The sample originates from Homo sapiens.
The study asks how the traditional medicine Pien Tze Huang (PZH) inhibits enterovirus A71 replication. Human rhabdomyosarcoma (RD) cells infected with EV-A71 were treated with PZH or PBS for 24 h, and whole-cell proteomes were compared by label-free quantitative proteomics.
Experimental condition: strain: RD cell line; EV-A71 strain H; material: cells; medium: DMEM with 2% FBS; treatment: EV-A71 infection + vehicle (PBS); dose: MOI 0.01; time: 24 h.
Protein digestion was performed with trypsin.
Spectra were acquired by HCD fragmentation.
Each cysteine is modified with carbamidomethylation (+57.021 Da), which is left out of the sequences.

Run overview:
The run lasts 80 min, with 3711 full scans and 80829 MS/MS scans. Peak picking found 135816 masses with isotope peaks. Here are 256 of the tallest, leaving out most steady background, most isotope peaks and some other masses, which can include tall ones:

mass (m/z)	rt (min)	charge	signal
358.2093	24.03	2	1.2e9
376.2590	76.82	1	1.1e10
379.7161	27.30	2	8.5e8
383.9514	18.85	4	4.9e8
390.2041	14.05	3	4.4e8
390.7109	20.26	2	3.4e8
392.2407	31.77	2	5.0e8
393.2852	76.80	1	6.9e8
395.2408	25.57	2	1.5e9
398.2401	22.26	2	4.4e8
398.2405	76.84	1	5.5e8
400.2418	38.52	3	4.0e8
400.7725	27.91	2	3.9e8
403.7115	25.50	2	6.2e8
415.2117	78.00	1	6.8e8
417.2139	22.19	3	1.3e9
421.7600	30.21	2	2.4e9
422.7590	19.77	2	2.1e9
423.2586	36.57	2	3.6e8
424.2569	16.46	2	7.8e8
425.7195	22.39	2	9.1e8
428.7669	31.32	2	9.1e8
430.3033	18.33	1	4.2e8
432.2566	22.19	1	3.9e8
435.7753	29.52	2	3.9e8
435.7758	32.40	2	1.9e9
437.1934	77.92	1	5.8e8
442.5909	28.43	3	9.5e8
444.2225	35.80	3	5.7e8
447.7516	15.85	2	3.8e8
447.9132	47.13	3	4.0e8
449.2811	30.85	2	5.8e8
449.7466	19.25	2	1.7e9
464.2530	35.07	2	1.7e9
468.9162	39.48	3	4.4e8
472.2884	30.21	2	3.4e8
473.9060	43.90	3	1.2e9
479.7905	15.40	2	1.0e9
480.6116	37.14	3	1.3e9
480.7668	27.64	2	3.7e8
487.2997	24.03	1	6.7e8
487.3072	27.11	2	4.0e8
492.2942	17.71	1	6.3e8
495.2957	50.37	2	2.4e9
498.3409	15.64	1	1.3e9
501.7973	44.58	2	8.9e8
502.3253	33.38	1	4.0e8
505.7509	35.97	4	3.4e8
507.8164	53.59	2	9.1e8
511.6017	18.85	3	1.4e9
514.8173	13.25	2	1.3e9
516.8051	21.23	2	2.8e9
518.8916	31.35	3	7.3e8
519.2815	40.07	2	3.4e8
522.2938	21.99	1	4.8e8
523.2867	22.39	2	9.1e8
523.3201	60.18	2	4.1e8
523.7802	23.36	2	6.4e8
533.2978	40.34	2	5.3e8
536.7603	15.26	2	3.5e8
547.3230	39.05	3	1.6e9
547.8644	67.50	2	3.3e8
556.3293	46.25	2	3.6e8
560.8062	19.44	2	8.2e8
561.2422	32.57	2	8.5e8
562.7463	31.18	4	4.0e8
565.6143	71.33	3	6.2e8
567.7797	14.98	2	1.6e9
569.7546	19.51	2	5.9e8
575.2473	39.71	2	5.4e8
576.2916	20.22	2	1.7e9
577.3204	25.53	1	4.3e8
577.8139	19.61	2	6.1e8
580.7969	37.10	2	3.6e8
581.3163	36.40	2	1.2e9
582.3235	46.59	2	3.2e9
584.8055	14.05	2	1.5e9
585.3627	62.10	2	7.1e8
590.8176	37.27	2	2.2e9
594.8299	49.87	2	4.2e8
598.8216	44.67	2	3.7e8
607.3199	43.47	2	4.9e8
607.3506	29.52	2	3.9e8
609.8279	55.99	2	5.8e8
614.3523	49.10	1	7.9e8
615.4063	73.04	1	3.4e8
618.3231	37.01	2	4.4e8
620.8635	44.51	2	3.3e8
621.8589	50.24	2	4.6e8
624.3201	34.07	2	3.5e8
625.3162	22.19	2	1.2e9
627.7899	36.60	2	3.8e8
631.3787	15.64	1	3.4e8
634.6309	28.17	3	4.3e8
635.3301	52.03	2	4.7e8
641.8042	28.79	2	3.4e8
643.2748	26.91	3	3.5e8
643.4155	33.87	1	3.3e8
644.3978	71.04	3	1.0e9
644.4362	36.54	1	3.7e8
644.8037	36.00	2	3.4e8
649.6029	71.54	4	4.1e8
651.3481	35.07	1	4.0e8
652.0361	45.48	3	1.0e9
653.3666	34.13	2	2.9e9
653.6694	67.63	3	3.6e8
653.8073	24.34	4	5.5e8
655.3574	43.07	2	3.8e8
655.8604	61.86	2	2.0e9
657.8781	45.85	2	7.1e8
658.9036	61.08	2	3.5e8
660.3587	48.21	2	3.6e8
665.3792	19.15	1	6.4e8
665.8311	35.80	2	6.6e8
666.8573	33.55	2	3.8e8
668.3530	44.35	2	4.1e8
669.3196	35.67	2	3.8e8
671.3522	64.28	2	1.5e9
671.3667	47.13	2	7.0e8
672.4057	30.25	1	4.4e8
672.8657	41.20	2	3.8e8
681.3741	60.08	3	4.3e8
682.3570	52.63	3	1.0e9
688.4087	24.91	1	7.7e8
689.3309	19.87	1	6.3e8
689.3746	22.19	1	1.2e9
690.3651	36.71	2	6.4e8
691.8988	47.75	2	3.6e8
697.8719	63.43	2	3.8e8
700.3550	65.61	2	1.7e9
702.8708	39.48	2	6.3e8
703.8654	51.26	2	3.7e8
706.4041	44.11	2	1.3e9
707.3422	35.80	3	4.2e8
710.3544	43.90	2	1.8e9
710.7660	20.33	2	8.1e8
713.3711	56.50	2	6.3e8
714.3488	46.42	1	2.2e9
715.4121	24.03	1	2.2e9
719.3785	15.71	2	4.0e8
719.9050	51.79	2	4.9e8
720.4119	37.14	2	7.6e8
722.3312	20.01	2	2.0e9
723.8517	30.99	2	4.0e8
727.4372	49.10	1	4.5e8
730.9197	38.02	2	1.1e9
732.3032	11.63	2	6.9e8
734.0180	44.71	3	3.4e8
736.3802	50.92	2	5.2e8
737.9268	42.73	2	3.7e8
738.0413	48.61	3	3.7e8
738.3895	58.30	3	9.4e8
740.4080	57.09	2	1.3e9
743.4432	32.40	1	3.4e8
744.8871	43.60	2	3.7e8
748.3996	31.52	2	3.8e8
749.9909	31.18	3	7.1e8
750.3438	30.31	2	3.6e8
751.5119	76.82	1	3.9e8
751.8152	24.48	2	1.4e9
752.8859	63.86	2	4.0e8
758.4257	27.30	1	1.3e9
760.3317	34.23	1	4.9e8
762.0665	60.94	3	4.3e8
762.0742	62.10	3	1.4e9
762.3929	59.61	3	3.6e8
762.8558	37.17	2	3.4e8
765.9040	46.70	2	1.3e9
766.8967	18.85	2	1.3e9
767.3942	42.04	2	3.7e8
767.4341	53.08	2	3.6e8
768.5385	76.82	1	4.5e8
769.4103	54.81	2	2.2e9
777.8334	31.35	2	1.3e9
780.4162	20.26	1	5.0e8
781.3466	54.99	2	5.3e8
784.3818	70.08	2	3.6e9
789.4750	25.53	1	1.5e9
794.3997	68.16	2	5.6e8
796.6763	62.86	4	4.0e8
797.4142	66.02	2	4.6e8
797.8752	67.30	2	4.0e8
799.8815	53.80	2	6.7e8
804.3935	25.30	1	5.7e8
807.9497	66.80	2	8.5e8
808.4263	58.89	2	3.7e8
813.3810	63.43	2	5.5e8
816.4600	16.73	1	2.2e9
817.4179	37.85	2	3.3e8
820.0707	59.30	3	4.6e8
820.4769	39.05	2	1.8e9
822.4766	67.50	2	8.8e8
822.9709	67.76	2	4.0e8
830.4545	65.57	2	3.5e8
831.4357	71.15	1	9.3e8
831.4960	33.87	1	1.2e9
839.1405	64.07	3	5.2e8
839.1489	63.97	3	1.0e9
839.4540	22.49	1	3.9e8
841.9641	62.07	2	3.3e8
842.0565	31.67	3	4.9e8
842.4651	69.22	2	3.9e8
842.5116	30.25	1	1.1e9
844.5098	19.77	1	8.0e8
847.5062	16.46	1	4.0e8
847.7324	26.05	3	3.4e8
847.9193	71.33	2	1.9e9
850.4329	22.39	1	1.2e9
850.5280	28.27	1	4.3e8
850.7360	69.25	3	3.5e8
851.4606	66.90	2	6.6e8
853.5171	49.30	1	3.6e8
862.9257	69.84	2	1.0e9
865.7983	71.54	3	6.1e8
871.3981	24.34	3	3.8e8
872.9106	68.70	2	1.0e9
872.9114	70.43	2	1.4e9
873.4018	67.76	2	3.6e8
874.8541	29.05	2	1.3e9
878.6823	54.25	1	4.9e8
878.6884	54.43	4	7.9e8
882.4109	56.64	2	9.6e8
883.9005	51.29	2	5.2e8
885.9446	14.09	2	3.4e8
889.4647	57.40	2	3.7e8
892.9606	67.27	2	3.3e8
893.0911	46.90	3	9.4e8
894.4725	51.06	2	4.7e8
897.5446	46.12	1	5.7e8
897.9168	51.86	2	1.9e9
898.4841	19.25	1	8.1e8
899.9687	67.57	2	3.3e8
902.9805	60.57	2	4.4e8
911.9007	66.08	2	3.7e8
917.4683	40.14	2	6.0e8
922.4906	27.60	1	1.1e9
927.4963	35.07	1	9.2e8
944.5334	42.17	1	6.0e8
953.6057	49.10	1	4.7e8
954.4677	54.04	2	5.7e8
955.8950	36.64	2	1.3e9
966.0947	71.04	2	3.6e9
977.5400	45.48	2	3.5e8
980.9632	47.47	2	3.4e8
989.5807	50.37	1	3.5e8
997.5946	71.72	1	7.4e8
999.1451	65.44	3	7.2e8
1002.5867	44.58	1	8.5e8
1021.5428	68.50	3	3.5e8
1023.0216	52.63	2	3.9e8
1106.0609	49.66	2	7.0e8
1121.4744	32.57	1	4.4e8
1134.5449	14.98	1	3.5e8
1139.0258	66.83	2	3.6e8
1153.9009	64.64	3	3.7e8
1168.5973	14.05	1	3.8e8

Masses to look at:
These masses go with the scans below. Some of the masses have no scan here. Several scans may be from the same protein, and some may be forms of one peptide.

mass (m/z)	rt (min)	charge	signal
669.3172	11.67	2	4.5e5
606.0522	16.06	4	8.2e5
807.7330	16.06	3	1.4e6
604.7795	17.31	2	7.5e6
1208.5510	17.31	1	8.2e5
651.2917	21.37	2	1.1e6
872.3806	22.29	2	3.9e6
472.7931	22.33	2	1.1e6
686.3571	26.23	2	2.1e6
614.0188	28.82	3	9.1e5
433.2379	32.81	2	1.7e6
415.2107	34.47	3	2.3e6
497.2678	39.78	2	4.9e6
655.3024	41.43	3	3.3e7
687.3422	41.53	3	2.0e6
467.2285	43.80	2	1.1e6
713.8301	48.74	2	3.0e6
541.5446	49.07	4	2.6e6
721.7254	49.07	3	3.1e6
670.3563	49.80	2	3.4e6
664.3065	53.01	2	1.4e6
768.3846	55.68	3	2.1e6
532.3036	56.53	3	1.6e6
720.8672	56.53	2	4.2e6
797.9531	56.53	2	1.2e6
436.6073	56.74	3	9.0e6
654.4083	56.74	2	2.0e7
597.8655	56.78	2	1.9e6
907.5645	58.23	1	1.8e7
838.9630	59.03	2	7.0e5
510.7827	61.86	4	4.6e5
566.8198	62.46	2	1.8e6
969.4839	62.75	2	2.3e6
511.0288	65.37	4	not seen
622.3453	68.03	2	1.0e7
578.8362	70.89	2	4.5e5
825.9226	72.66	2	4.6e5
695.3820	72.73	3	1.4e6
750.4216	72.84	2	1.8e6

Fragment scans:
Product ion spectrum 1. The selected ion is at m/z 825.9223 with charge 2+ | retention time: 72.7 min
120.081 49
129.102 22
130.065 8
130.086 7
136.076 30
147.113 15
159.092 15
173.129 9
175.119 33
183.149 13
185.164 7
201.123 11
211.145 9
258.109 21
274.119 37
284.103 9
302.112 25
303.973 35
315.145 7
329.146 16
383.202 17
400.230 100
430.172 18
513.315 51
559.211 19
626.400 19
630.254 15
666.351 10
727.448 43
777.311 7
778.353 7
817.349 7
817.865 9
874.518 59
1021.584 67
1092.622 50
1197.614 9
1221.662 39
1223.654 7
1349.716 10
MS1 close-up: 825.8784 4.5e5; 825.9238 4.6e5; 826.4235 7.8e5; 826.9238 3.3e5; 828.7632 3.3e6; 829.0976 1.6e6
Candidates:
1. DWQEAFFTILPQR: confident
Protein: tRNA methyltransferase 10 homolog A (TRMT10A, Q8TBZ6)
Interpreted peaks:
120.081 immonium F
159.092 immonium W
175.119 y1
183.149 internal LP-CO
211.145 internal LP
258.109 internal QE
274.119 a2
284.103 b2-H2O
302.112 b2
315.145 internal WQ
329.146 internal QEA
383.202 y3-NH3
400.230 y3
430.172 b3
513.315 y4
559.211 b4
626.400 y5
630.254 b5
666.351 y11-H2O++
727.448 y6
777.311 b6
874.518 y7
1021.584 y8
1092.622 y9
1221.662 y10
1349.716 y11

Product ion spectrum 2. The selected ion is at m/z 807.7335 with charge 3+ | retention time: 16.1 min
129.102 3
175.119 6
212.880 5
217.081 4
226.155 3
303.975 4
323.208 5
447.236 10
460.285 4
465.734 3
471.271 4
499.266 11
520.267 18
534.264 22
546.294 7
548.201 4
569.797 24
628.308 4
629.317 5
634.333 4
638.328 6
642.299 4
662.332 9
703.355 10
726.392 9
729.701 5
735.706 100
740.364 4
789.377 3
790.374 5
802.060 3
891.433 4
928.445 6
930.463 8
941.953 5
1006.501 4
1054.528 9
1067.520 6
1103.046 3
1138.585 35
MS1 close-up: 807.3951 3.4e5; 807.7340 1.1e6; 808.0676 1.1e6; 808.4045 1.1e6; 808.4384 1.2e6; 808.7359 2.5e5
Candidates:
1. TDPPKTHMTHHPISDHEATLR: confident
Protein: HLA class I histocompatibility antigen, A alpha chain (HLA-A, P04439)
Interpreted peaks:
175.119 y1
217.081 b2
323.208 internal PPK
460.285 y4
569.797 y10++
629.317 y11-H2O++
638.328 y11++
642.299 b11++
703.355 y18+++
726.392 y6
735.706 y19+++
802.060 precursor-NH3+++
891.433 y15++
928.445 y8
941.953 y16++
1054.528 y18++
1103.046 y19++
1138.585 y10

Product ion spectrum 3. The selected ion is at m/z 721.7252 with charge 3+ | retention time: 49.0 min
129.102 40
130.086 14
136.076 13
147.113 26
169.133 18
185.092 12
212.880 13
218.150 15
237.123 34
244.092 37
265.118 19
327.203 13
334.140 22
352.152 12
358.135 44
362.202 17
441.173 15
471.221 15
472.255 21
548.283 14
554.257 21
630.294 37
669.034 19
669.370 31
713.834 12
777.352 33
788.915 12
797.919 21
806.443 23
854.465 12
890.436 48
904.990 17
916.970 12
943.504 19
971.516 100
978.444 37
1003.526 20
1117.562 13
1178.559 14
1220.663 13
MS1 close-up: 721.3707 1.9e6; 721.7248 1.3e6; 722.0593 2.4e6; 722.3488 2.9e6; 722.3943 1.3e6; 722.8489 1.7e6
Candidates:
1. TGPVTLHTQTAIHFAEQIAK: probable
Protein: RNA 3'-terminal phosphate cyclase (RTCA, O00442)
Interpreted peaks:
129.102 y1-H2O
130.086 y1-NH3
147.113 y1
218.150 y2
472.255 y8++
669.034 y18+++
669.370 y18+++ M+1
788.915 y14-H2O++
797.919 y14++
806.443 y7
854.465 y15++
904.990 y16++
916.970 b17++
943.504 y8
1220.663 b12
Probable second peptide in the scan: DPNNLLNDWSQK [z=2] - y3 362.202, b4 441.173, y4 548.283, b5 554.257, y6 777.352, y7 890.436, y8 1003.526, y9 1117.562

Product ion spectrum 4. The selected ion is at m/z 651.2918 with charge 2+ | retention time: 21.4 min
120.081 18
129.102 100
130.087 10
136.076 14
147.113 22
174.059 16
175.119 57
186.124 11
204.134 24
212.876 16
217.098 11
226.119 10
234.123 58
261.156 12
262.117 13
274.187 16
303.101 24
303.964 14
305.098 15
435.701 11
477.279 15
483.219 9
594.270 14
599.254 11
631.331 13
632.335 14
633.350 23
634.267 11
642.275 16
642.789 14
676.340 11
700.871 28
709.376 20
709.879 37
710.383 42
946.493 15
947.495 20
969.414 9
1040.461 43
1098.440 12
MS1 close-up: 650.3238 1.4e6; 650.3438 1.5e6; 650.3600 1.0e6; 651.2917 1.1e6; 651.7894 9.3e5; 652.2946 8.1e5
Candidates:
1. NFSDNQLQEGK, carrying a sodium ion in place of a proton (+21.982 Da) at an undetermined site: probable
Protein: Transgelin-2 (TAGLN2, P37802)
Interpreted peaks:
120.081 immonium F
129.102 y1-H2O
130.087 y1-NH3
147.113 y1
186.124 y2-H2O
204.134 y2
234.123 a2
262.117 b2
483.219 y4
594.270 y10++
642.275 precursor-H2O++
642.789 precursor-NH3++
1040.461 y9
1098.440 b9

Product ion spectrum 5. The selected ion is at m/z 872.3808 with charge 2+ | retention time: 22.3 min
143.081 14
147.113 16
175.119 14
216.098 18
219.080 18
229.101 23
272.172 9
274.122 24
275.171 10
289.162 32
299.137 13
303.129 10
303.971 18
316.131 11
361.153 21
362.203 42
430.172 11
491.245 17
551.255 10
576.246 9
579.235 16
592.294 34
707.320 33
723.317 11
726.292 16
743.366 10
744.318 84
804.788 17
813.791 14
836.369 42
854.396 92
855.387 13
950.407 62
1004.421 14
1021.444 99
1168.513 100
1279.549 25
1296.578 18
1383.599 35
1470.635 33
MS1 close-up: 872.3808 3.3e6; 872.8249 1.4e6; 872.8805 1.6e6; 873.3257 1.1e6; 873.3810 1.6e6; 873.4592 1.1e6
Candidates:
1. AAMSSQFANEDTESQK: confident
Protein: Sodium-coupled neutral amino acid transporter 4 (SLC38A4, Q969I6)
Interpreted peaks:
143.081 b2
147.113 y1
216.098 internal SQ
219.080 internal MS
274.122 b3
275.171 y2
303.129 internal SSQ
361.153 b4
362.203 y3
430.172 b5-H2O
491.245 y4
576.246 b6
592.294 y5
707.320 y6
723.317 b7
836.369 y7
950.407 y8
1004.421 y9-NH3
1021.444 y9
1168.513 y10
1279.549 y11-NH3
1296.578 y11
1383.599 y12
1470.635 y13

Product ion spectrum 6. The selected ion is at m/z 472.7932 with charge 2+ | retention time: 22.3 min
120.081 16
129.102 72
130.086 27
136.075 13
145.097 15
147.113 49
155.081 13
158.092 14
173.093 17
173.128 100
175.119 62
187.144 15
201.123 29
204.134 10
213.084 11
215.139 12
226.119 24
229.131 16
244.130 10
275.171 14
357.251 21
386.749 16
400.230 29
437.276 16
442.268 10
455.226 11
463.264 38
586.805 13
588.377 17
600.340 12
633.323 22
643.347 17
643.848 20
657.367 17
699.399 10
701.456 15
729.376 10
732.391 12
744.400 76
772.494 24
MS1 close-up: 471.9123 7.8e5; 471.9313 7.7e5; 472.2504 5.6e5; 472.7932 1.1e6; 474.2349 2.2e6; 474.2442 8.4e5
Candidates:
1. ATALKDVVK: confident
Protein: Protein disulfide-isomerase A6 (PDIA6, Q15084)
Interpreted peaks:
129.102 y1-H2O
130.086 y1-NH3
145.097 a2
147.113 y1
155.081 b2-H2O
173.093 b2
226.119 b3-H2O
244.130 b3
386.749 y7++
437.276 y8++
442.268 y4-H2O
588.377 y5
600.340 b6
699.399 b7
701.456 y6
772.494 y7

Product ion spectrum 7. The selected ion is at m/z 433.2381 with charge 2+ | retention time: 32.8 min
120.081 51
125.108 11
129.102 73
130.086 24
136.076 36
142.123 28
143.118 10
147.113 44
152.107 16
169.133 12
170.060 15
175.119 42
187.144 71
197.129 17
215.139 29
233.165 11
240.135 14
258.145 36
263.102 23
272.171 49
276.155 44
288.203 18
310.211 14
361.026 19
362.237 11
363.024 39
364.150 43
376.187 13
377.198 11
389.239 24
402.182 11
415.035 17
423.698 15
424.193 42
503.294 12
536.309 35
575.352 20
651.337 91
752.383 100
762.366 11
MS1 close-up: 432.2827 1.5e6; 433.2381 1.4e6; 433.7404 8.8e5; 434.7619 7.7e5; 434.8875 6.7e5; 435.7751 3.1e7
Candidates:
1. LTDFLEK: possible
2. LTDFIEK: possible
The I/L forms fit the peaks equally well.
Protein: Origin recognition complex subunit 2 (ORC2, Q13416) (or a close relative)
Interpreted peaks (first sequence):
120.081 immonium F
129.102 y1-H2O
130.086 y1-NH3
147.113 y1
187.144 a2
197.129 b2-H2O
215.139 b2
258.145 y2-H2O
263.102 internal DF
276.155 y2
364.150 internal TDF
376.187 internal DFL
389.239 y3
536.309 y4
651.337 y5
752.383 y6

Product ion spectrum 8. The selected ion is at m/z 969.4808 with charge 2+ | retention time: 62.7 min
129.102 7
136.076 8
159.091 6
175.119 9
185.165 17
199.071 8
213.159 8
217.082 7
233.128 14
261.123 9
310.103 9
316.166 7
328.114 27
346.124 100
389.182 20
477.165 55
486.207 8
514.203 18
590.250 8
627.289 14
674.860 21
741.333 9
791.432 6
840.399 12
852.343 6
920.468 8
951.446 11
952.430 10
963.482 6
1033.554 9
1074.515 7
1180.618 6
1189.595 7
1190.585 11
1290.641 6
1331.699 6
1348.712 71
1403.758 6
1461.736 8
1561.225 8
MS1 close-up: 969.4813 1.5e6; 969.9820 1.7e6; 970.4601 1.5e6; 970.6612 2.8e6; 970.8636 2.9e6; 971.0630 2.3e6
Candidates:
1. [Acetyl]-SSEMLPAFIETSNVDKK: confident
Protein: tRNA methyltransferase 10 homolog A (TRMT10A, Q8TBZ6)
Interpreted peaks:
129.102 y1-H2O
199.071 b2-H2O
217.082 b2
316.166 internal PAF
328.114 b3-H2O
346.124 b3
477.165 b4
590.250 b5
674.860 y12++
791.432 y7
920.468 y8
1033.554 y9
1180.618 y10
1348.712 y12

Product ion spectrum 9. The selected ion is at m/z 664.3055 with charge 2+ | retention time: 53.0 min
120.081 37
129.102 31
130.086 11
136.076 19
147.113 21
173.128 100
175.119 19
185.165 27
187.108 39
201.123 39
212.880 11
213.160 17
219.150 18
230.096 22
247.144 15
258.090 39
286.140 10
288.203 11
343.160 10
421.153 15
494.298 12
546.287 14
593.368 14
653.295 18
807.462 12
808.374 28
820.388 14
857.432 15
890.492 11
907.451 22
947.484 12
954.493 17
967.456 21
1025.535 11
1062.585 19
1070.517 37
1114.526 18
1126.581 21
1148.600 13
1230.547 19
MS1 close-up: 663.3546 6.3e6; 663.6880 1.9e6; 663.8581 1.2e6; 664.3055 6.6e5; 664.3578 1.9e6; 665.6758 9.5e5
Candidates:
1. PCYVFDEELR: confident
Protein: Cation-independent mannose-6-phosphate receptor (IGF2R, P11717)
Interpreted peaks:
120.081 immonium F
136.076 immonium Y
175.119 y1
230.096 a2
258.090 b2
288.203 y2
421.153 b3
546.287 y4
907.451 y7
1070.517 y8
1230.547 y9

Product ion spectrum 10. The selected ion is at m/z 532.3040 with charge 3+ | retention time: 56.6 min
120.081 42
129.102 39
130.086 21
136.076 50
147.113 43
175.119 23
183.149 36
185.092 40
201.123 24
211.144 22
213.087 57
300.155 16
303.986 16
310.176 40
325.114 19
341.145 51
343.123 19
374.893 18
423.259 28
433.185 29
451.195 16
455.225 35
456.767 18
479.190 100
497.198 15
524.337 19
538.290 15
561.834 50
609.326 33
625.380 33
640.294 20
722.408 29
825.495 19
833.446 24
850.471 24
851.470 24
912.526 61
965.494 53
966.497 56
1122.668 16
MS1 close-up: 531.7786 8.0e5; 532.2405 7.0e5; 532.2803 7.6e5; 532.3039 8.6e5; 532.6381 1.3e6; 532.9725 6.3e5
Candidates:
1. QSGSLPLSSLTHVLR: probable
Protein: Origin recognition complex subunit 2 (ORC2, Q13416)
Interpreted peaks:
175.119 y1
343.123 b4-NH3
455.225 b5-H2O
456.767 y8++
561.834 y10++
625.380 y5
825.495 y7
912.526 y8
1122.668 y10

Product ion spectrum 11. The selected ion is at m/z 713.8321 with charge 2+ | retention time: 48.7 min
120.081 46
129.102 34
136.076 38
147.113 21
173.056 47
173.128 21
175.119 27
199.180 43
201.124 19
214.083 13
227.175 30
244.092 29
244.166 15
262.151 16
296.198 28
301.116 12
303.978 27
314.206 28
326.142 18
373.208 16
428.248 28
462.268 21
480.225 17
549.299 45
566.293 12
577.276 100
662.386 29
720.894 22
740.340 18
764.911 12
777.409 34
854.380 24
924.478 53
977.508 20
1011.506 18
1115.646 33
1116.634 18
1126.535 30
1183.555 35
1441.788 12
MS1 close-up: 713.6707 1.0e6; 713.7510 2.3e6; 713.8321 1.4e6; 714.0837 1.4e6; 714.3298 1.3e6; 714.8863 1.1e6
Candidates:
1. DGAGN[Deamidated]SFDLSSLSR: confident
Protein: Cation-independent mannose-6-phosphate receptor (IGF2R, P11717)
Interpreted peaks:
120.081 immonium F
173.056 b2
175.119 y1
244.092 b3
262.151 y2
301.116 b4
462.268 y4
549.299 y5
662.386 y6
777.409 y7
924.478 y8
1011.506 y9
1126.535 y10
1183.555 y11

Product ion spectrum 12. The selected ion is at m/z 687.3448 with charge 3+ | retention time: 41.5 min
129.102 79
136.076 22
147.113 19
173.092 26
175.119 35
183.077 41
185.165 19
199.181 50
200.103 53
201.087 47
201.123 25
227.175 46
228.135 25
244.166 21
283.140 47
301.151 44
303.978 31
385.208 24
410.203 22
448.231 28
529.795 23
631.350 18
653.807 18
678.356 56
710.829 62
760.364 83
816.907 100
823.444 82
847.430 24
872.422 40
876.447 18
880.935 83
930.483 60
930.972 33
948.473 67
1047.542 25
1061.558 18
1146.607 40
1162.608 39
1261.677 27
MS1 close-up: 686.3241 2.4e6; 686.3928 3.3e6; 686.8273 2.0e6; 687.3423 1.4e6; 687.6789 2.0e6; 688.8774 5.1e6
Candidates:
1. EAVQLVNTREEVEDLCR: confident
Protein: Delta-1-pyrroline-5-carboxylate synthase (ALDH18A1, P54886)
Interpreted peaks:
173.092 a2
175.119 y1
183.077 b2-H2O
201.087 b2
410.203 b4-H2O
448.231 y3
653.807 y10++
710.829 y11++
760.364 y12++
816.907 y13++
872.422 y14-NH3++
880.935 y14++

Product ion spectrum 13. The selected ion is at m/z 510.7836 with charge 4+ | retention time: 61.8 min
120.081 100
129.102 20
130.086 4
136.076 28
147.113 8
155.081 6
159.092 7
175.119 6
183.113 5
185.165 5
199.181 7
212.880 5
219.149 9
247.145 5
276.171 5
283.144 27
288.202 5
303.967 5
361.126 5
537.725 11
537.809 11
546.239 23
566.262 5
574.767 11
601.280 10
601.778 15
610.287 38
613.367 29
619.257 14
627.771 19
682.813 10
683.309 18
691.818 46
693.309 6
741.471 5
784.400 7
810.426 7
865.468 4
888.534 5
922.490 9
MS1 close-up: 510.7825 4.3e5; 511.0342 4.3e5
Candidates:
1. VFLIDLNSTHGTFLGHIR: possible
Protein: Nuclear inhibitor of protein phosphatase 1 (PPP1R8, Q12972), if the peptide is right
Interpreted peaks:
120.081 immonium F
175.119 y1
219.149 a2
247.145 b2
288.202 y2
784.400 y14++

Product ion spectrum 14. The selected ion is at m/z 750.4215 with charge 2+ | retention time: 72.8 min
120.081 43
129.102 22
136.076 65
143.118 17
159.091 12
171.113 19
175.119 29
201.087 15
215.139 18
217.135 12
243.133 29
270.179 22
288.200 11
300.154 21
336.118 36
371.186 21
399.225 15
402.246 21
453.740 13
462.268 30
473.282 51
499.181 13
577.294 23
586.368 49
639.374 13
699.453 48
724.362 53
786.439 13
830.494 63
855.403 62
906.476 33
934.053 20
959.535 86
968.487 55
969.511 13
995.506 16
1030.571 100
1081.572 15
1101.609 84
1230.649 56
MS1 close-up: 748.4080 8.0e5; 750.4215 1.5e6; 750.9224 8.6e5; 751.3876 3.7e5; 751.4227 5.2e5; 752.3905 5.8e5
Candidates:
1. VGIEAAEMLLANLR: confident
Protein: RNA 3'-terminal phosphate cyclase (RTCA, O00442)
Interpreted peaks:
129.102 a2
143.118 internal GI-CO
171.113 internal GI
175.119 y1
201.087 internal EA
215.139 internal IE-CO
243.133 internal IE
270.179 b3
288.200 y2
300.154 internal GIE
399.225 b4
402.246 y3
473.282 y4
586.368 y5
699.453 y6
830.494 y7
959.535 y8
1030.571 y9
1101.609 y10
1230.649 y11

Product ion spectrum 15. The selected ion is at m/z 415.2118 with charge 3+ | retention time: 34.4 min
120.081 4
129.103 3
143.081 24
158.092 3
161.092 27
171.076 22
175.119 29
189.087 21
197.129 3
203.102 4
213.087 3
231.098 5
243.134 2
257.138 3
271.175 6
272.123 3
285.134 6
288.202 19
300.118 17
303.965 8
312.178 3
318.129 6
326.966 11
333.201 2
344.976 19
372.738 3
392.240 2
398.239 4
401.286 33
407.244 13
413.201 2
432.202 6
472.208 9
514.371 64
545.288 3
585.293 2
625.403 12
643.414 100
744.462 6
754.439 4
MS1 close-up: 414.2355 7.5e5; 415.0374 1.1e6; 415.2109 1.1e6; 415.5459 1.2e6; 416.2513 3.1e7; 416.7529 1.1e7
Candidates:
1. HFFINICHR: probable
Protein: Cation-independent mannose-6-phosphate receptor (IGF2R, P11717)
Interpreted peaks:
120.081 immonium F
158.092 y1-NH3
175.119 y1
257.138 a2
285.134 b2
312.178 y2
432.202 b3
472.208 y3
545.288 b4
585.293 y4

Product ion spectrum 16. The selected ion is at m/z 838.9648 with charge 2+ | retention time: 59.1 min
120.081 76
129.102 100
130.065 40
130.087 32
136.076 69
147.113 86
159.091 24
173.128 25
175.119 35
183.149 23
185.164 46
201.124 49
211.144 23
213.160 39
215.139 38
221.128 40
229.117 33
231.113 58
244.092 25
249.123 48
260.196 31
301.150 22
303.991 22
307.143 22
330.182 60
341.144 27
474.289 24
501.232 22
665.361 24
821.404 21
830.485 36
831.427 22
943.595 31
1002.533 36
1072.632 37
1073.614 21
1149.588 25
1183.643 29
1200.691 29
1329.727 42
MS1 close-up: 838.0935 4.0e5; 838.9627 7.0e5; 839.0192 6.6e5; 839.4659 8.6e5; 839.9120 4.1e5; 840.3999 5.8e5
Candidates:
1. FTVEQEIDLKDVLK: confident
Protein: Neuroserpin (SERPINI1, Q99574)
Interpreted peaks:
120.081 immonium F
129.102 y1-H2O
130.087 y1-NH3
147.113 y1
173.128 internal TV-CO
185.164 internal VL-CO
201.124 internal TV
213.160 internal VL
221.128 a2
229.117 internal VE
231.113 b2-H2O
249.123 b2
260.196 y2
330.182 b3-H2O
474.289 y4
665.361 y11++
830.485 y7
943.595 y8
1072.632 y9
1183.643 y10-NH3
1200.691 y10
1329.727 y11

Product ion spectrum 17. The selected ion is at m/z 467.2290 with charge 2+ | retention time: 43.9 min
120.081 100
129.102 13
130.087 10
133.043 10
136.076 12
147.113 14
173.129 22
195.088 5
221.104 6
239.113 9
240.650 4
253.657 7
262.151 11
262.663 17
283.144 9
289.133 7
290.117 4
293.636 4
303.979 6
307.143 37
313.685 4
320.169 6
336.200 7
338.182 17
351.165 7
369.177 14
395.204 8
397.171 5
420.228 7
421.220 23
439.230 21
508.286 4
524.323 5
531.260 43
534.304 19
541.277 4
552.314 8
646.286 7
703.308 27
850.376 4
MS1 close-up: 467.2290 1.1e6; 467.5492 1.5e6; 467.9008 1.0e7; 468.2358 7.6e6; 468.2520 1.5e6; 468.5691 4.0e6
Candidates: none found

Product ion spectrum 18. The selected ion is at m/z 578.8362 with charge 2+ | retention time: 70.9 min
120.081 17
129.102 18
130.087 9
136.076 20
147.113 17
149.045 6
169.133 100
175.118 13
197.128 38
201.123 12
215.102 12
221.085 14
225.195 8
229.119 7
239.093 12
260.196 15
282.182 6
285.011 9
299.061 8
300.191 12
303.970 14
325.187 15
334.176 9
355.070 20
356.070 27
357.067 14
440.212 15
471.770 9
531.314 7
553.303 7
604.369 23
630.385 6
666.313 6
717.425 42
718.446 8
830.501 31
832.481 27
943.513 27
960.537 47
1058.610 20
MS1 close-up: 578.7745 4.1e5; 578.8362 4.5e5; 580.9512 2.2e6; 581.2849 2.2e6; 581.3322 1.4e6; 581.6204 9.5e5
Candidates:
1. PVQDLGSTVIK: confident
Protein: Acetyl-CoA acetyltransferase, cytosolic (ACAT2, Q9BWD1)
Interpreted peaks:
129.102 y1-H2O
130.087 y1-NH3
147.113 y1
169.133 a2
197.128 b2
201.123 internal TV
229.119 internal DL
260.196 y2
325.187 b3
440.212 b4
471.770 y9-H2O++
553.303 b5
604.369 y6
832.481 y8
943.513 y9-NH3
960.537 y9

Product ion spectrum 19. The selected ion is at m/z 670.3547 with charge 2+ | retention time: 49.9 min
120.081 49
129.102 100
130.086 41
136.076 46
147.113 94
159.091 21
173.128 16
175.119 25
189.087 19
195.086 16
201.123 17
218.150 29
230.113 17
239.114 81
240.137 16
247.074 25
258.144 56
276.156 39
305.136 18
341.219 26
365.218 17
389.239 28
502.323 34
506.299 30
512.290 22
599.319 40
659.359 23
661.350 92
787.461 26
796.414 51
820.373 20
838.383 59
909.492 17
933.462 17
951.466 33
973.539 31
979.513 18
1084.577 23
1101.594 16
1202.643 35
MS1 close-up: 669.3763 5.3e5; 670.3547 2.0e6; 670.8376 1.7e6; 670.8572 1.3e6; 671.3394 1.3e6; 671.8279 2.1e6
Candidates:
1. HTQWGIDILEK: confident
Protein: Formin-binding protein 1 (FNBP1, Q96RU3)
Interpreted peaks:
129.102 y1-H2O
130.086 y1-NH3
147.113 y1
159.091 immonium W
230.113 internal TQ
239.114 b2
258.144 y2-H2O
276.156 y2
389.239 y3
502.323 y4
661.350 precursor-H2O++
787.461 y7
820.373 b7-H2O
838.383 b7
933.462 b8-H2O
951.466 b8
973.539 y8
1084.577 y9-NH3
1101.594 y9
1202.643 y10
Probable second peptide in the scan: TSDQIHFFFAK [z=2] - b2 189.087, y2 218.150, y3 365.218, y4 512.290, y5 659.359, y6 796.414, y7 909.492

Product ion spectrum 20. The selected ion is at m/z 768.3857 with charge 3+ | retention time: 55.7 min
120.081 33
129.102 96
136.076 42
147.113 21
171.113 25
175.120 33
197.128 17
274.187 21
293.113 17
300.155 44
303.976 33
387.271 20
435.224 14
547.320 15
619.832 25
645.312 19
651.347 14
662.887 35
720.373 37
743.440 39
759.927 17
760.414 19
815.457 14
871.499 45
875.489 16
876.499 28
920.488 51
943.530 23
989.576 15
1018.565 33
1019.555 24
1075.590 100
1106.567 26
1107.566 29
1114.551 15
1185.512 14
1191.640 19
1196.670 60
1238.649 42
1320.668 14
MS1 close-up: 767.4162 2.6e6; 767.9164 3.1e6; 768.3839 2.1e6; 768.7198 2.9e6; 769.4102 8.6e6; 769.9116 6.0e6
Candidates:
1. YEKDQGSFTEVVSISNLGMAK: probable
Protein: Cation-independent mannose-6-phosphate receptor (IGF2R, P11717)
Interpreted peaks:
120.081 immonium F
129.102 y1-H2O
136.076 immonium Y
147.113 y1
293.113 b2
720.373 y7
920.488 y9
1019.555 y10
1185.512 b10

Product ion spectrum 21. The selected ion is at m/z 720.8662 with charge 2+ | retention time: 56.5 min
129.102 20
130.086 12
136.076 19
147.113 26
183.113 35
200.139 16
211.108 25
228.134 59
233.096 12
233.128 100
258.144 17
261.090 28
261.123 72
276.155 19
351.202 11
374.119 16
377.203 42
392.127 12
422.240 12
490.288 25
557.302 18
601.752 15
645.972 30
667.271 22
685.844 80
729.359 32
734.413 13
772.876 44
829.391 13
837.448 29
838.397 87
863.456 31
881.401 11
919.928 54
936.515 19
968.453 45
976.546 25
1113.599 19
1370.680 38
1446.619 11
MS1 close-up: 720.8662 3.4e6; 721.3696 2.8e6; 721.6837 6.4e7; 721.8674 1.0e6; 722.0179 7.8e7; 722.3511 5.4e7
Candidates:
1. EMMLVTSGAVAFGK: probable
Protein: Delta-1-pyrroline-5-carboxylate synthase (ALDH18A1, P54886)
Interpreted peaks:
129.102 y1-H2O
130.086 y1-NH3
147.113 y1
233.096 a2
261.090 b2
351.202 y3
374.119 b3-H2O
392.127 b3
422.240 y4
837.448 y9
936.515 y10
Probable second peptide in the scan: INPYMSSPCHIEMILTEK [z=3] - b2 228.134, y2 276.155, y3 377.203, y4 490.288, y6 734.413, y7 863.456, y9 1113.599, y11 1370.680

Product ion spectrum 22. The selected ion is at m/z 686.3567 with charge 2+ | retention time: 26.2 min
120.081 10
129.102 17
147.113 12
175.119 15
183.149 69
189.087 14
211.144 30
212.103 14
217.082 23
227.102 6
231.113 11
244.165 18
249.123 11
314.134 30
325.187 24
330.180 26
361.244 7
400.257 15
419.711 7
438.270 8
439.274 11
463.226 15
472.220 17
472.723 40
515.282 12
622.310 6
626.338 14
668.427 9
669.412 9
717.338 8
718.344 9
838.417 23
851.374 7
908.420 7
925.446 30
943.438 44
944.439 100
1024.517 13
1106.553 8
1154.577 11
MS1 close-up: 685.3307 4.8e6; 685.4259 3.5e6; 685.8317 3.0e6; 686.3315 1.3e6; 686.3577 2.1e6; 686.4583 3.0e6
Candidates:
1. KHFFINICHR: probable
Protein: Cation-independent mannose-6-phosphate receptor (IGF2R, P11717)
Interpreted peaks:
120.081 immonium F
175.119 y1
622.310 y9++
1106.553 y8

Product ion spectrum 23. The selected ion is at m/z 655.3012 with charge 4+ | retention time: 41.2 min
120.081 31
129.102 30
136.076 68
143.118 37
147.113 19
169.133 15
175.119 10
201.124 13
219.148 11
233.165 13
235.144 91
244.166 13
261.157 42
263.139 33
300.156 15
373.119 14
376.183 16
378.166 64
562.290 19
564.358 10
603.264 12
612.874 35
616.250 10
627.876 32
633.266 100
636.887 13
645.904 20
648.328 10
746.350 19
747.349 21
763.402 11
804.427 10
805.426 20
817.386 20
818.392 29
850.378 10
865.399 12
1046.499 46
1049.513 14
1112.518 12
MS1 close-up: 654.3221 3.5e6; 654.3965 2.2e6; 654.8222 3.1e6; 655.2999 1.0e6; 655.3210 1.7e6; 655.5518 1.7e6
Candidates:
1. GIPVMGHSEGICHMYVDSEASVDK: possible
Protein: Delta-1-pyrroline-5-carboxylate synthase (ALDH18A1, P54886), if the peptide is right
Interpreted peaks:
129.102 y1-H2O
136.076 immonium Y
143.118 a2
147.113 y1
648.328 y6
850.378 y8
1112.518 y10

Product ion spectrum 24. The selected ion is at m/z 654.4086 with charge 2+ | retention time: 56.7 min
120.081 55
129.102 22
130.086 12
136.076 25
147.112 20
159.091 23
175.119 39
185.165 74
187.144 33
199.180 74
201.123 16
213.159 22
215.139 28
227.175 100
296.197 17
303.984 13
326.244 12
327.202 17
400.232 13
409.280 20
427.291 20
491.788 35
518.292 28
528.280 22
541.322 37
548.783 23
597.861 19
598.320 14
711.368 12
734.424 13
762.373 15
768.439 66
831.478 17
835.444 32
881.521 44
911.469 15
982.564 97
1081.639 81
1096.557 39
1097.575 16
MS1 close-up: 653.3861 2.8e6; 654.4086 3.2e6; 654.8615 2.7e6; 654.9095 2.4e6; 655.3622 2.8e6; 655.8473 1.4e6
Candidates:
1. ILVTLLHTLER: confident
Protein: Acetyl-CoA acetyltransferase, cytosolic (ACAT2, Q9BWD1)
Interpreted peaks:
175.119 y1
185.165 internal LV-CO
187.144 internal TL-CO
199.180 a2
201.123 internal VT
213.159 internal LV
215.139 internal TL
227.175 b2
326.244 b3
409.280 b4-H2O
427.291 b4
491.788 y8++
518.292 y4
541.322 y9++
597.861 y10++
768.439 y6
881.521 y7
982.564 y8
1081.639 y9

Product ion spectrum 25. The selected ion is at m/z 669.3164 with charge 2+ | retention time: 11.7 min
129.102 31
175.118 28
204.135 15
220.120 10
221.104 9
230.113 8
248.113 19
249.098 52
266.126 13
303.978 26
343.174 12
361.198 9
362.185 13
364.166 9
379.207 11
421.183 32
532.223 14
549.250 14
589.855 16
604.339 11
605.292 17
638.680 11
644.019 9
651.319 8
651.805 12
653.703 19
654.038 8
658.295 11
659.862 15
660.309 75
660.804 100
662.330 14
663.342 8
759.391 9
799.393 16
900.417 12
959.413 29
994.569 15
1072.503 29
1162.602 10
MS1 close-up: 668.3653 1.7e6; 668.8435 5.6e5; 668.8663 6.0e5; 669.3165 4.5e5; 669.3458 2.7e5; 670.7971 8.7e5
Candidates:
1. QHICHIQGCGK: confident
Protein: Transcription factor Sp1 (SP1, P08047)
Interpreted peaks:
129.102 y1-H2O
204.135 y2
248.113 b2-H2O
249.098 b2-NH3
266.126 b2
361.198 b3-H2O
362.185 b3-NH3
364.166 y3
379.207 b3
421.183 y4
532.223 y5-NH3
549.250 y5
605.292 y10++
658.295 b5-H2O
660.309 precursor-H2O++
660.804 precursor-NH3++
662.330 y6
799.393 y7
900.417 b7-NH3
959.413 y8
1072.503 y9

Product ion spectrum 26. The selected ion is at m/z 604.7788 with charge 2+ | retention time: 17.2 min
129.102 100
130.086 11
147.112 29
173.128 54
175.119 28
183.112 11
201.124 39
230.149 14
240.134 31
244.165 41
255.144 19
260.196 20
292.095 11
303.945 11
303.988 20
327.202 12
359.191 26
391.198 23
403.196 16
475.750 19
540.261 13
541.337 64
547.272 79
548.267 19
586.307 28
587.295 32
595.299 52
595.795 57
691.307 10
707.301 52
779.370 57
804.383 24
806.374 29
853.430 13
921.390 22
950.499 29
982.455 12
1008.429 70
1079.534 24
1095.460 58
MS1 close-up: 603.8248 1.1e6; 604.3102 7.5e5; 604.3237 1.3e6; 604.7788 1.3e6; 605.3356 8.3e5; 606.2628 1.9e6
Candidates:
1. LSSDVCPTSDK: confident
Protein: Cation-independent mannose-6-phosphate receptor (IGF2R, P11717)
Interpreted peaks:
129.102 y1-H2O
130.086 y1-NH3
147.112 y1
173.128 a2
183.112 b2-H2O
201.124 b2
547.272 y5
707.301 y6
806.374 y7
921.390 y8
1008.429 y9
1095.460 y10

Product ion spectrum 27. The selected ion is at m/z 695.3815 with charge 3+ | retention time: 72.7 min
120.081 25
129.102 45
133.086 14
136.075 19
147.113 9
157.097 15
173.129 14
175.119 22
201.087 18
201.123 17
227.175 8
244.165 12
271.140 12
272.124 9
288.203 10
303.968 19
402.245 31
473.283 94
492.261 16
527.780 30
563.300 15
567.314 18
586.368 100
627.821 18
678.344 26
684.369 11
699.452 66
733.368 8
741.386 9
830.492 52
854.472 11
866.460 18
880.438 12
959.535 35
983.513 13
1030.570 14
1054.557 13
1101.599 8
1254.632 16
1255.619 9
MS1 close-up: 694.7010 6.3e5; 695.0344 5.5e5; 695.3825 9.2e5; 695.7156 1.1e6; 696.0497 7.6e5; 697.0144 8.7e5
Relative to scan 14, the neutral mass is about 584.29 Da heavier. Recurring here: that scan's y3, y4, y5, y6, y7, y8, y9 and y10. Moved by the same mass: that scan's b3 to 854.472 (b9 here), b4 to 983.513 (b10 here).
Candidates:
1. GVNADKVGIEAAEMLLANLR: confident
Protein: RNA 3'-terminal phosphate cyclase (RTCA, O00442)
Interpreted peaks:
129.102 a2
157.097 b2
175.119 y1
201.087 internal EA
227.175 internal LL
271.140 b3
272.124 internal EAA
288.203 y2
402.245 y3
473.283 y4
492.261 b10++
527.780 b11++
563.300 b12++
586.368 y5
627.821 b13++
684.369 b7
699.452 y6
741.386 b8
830.492 y7
854.472 b9
959.535 y8
983.513 b10
1030.570 y9
1054.557 b11
1101.599 y10
1254.632 b13

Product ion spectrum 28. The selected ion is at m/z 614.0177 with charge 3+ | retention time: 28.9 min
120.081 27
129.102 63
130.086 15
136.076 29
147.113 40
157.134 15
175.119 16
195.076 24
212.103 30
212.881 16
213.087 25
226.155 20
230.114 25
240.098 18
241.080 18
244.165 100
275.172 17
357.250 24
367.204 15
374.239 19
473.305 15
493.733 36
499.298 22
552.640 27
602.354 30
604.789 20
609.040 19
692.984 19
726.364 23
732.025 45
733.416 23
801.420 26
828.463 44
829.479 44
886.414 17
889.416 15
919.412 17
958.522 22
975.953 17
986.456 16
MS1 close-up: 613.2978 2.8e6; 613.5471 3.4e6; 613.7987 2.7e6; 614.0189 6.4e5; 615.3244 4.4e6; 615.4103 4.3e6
Candidates:
1. LAPLRPAPQYPHQVPR: probable
Protein: Disintegrin and metalloproteinase domain-containing protein 12 (ADAM12, O43184)
Interpreted peaks:
136.076 immonium Y
157.134 a2
175.119 y1
367.204 y6++
499.298 y4
552.640 y14+++
733.416 y6
828.463 y14++

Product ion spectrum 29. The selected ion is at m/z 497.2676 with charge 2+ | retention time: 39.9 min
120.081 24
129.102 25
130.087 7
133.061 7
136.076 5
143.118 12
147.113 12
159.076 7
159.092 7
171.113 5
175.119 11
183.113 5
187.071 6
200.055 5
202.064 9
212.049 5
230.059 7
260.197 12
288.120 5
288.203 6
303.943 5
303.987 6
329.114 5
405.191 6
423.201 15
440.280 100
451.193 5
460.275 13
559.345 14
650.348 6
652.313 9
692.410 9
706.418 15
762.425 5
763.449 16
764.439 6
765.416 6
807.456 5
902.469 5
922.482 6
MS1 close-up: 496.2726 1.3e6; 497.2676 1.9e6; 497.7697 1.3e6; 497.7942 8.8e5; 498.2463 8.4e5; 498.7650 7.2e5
Candidates:
1. AN[Deamidated]TFVAELK: confident
Protein: Malate dehydrogenase, mitochondrial (MDH2, P40926)
Interpreted peaks:
120.081 immonium F
129.102 y1-H2O
130.087 y1-NH3
147.113 y1
159.076 a2
187.071 b2
260.197 y2
288.120 b3
460.275 y4
559.345 y5
706.418 y6
807.456 y7
922.482 y8

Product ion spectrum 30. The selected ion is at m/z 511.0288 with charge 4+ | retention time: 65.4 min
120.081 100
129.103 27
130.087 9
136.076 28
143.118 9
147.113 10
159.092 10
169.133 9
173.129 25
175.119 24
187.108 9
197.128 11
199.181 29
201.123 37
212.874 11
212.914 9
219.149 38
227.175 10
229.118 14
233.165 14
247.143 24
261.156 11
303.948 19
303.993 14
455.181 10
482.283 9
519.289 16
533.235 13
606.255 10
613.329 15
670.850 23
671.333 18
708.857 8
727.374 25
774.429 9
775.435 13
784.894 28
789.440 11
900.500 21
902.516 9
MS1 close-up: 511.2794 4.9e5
Candidates:
1. VFLIDLN[Deamidated]STHGTFLGHIR: confident
Protein: Nuclear inhibitor of protein phosphatase 1 (PPP1R8, Q12972)
Interpreted peaks:
120.081 immonium F
175.119 y1
199.181 internal LI-CO
201.123 internal ID-CO
219.149 a2
227.175 internal LI
229.118 internal ID
247.143 b2
482.283 y4
519.289 y9++
613.329 y11++
670.850 y12++
727.374 y13++
784.894 y14++
900.500 y8

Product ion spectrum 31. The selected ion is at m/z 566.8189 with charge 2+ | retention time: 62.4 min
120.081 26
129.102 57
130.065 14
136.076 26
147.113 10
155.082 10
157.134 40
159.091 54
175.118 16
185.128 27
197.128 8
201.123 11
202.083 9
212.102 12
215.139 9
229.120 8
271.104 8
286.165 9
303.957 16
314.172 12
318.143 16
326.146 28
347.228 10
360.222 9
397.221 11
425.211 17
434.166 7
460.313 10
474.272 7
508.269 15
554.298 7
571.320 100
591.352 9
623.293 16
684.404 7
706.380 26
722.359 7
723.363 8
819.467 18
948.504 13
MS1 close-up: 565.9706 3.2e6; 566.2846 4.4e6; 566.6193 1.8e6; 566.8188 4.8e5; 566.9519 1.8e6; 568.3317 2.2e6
Candidates:
1. ALELN[Deamidated]MLSLK: confident
Protein: Phosphoserine aminotransferase (PSAT1, Q9Y617)
Interpreted peaks:
129.102 y1-H2O
147.113 y1
157.134 a2
185.128 b2
314.172 b3
347.228 y3
460.313 y4
591.352 y5
706.380 y6
819.467 y7
948.504 y8

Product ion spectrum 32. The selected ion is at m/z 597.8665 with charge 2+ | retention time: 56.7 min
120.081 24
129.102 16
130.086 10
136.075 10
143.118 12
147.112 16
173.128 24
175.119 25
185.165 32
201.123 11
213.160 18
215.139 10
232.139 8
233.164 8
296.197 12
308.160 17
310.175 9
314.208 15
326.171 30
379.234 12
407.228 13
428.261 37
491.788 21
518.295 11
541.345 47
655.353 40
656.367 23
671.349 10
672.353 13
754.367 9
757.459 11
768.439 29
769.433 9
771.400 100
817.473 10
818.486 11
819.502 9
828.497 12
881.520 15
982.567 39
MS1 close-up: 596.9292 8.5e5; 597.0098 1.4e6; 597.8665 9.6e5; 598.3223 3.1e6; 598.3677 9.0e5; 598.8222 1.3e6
Relative to scan 24, the neutral mass is about 113.08 Da lighter. The peaks in common include that scan's y1, y4, y6, y7, y8 and y8++. Shifted by that mass: that scan's b3 to 213.160 (b2 here), b4 to 314.208 (b3 here).
Candidates:
1. LVTLLHTLER: confident
Protein: Acetyl-CoA acetyltransferase, cytosolic (ACAT2, Q9BWD1)
Interpreted peaks:
175.119 y1
185.165 a2
213.160 b2
296.197 b3-H2O
314.208 b3
491.788 y8++
518.295 y4
655.353 y5
768.439 y6
881.520 y7
982.567 y8

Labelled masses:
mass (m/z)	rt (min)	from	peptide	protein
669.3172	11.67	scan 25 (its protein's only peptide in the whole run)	QHICHIQGCGK	SP1 (rests on one peptide)
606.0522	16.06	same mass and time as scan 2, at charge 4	TDPPKTHMTHHPISDHEATLR	HLA-A
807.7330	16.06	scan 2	TDPPKTHMTHHPISDHEATLR	HLA-A
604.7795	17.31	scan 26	LSSDVCPTSDK	IGF2R
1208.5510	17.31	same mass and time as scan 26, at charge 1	LSSDVCPTSDK	IGF2R
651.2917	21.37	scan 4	NFSDNQLQEGK plus a sodium ion in place of a proton (+21.982 Da), site not determined	TAGLN2
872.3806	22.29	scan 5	AAMSSQFANEDTESQK	SLC38A4
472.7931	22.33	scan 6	ATALKDVVK	PDIA6
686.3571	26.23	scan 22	KHFFINICHR	IGF2R
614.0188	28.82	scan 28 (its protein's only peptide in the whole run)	LAPLRPAPQYPHQVPR	ADAM12 (rests on one peptide)
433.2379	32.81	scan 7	LTDFLEK (I or L uncertain)	ORC2 (or a close relative)
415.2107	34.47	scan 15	HFFINICHR	IGF2R
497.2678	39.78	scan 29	AN[Deamidated]TFVAELK	MDH2
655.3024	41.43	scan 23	GIPVMGHSEGICHMYVDSEASVDK (uncertain)	ALDH18A1, if the peptide is right
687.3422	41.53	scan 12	EAVQLVNTREEVEDLCR	ALDH18A1
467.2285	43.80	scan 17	unlabelled	-
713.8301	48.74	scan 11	DGAGN[Deamidated]SFDLSSLSR	IGF2R
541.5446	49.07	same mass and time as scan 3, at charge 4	TGPVTLHTQTAIHFAEQIAK	RTCA
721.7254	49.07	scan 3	TGPVTLHTQTAIHFAEQIAK	RTCA
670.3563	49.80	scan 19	HTQWGIDILEK	FNBP1
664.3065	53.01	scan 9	PCYVFDEELR	IGF2R
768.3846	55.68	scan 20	YEKDQGSFTEVVSISNLGMAK	IGF2R
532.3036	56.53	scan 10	QSGSLPLSSLTHVLR	ORC2
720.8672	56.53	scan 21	EMMLVTSGAVAFGK	ALDH18A1
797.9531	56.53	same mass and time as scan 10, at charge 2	QSGSLPLSSLTHVLR	ORC2
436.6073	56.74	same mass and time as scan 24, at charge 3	ILVTLLHTLER	ACAT2
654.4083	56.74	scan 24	ILVTLLHTLER	ACAT2
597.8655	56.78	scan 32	LVTLLHTLER	ACAT2
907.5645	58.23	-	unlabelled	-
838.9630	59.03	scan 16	FTVEQEIDLKDVLK	SERPINI1
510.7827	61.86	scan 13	VFLIDLNSTHGTFLGHIR (uncertain)	PPP1R8, if the peptide is right
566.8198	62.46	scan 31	ALELN[Deamidated]MLSLK	PSAT1
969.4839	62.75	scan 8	[Acetyl]-SSEMLPAFIETSNVDKK	TRMT10A
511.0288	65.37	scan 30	VFLIDLN[Deamidated]STHGTFLGHIR	PPP1R8
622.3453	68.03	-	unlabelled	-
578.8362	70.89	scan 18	PVQDLGSTVIK	ACAT2
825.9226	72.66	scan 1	DWQEAFFTILPQR	TRMT10A
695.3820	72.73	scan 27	GVNADKVGIEAAEMLLANLR	RTCA
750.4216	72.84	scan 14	VGIEAAEMLLANLR	RTCA

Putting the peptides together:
- Scans 1 and 8: 2 peptides of tRNA methyltransferase 10 homolog A (TRMT10A, Q8TBZ6). These scans cover residues 2-18 and 263-275 of its 339 residues.
- Scans 3, 14 and 27: 3 peptides of RNA 3'-terminal phosphate cyclase (RTCA, O00442). These scans cover residues 267-286 and 314-333 of its 366 residues.
- Scans 7 and 10: 2 peptides of Origin recognition complex subunit 2 (ORC2, Q13416). These scans cover residues 468-482 and 566-572 of its 577 residues. 1 of the peptides could also come from a close relative.
- Scans 9, 11, 15, 20, 22 and 26: 6 peptides of Cation-independent mannose-6-phosphate receptor (IGF2R, P11717). These scans cover residues 173-182, 512-521, 834-854, 1265-1275 and 1373-1386 of its 2491 residues.
- Scans 12 and 21: 2 peptides of Delta-1-pyrroline-5-carboxylate synthase (ALDH18A1, P54886). These scans cover residues 111-124 and 531-547 of its 795 residues. Scan 23 may belong here too.
- Scans 18, 24 and 32: 3 peptides of Acetyl-CoA acetyltransferase, cytosolic (ACAT2, Q9BWD1). These scans cover residues 29-39 and 362-372 of its 397 residues.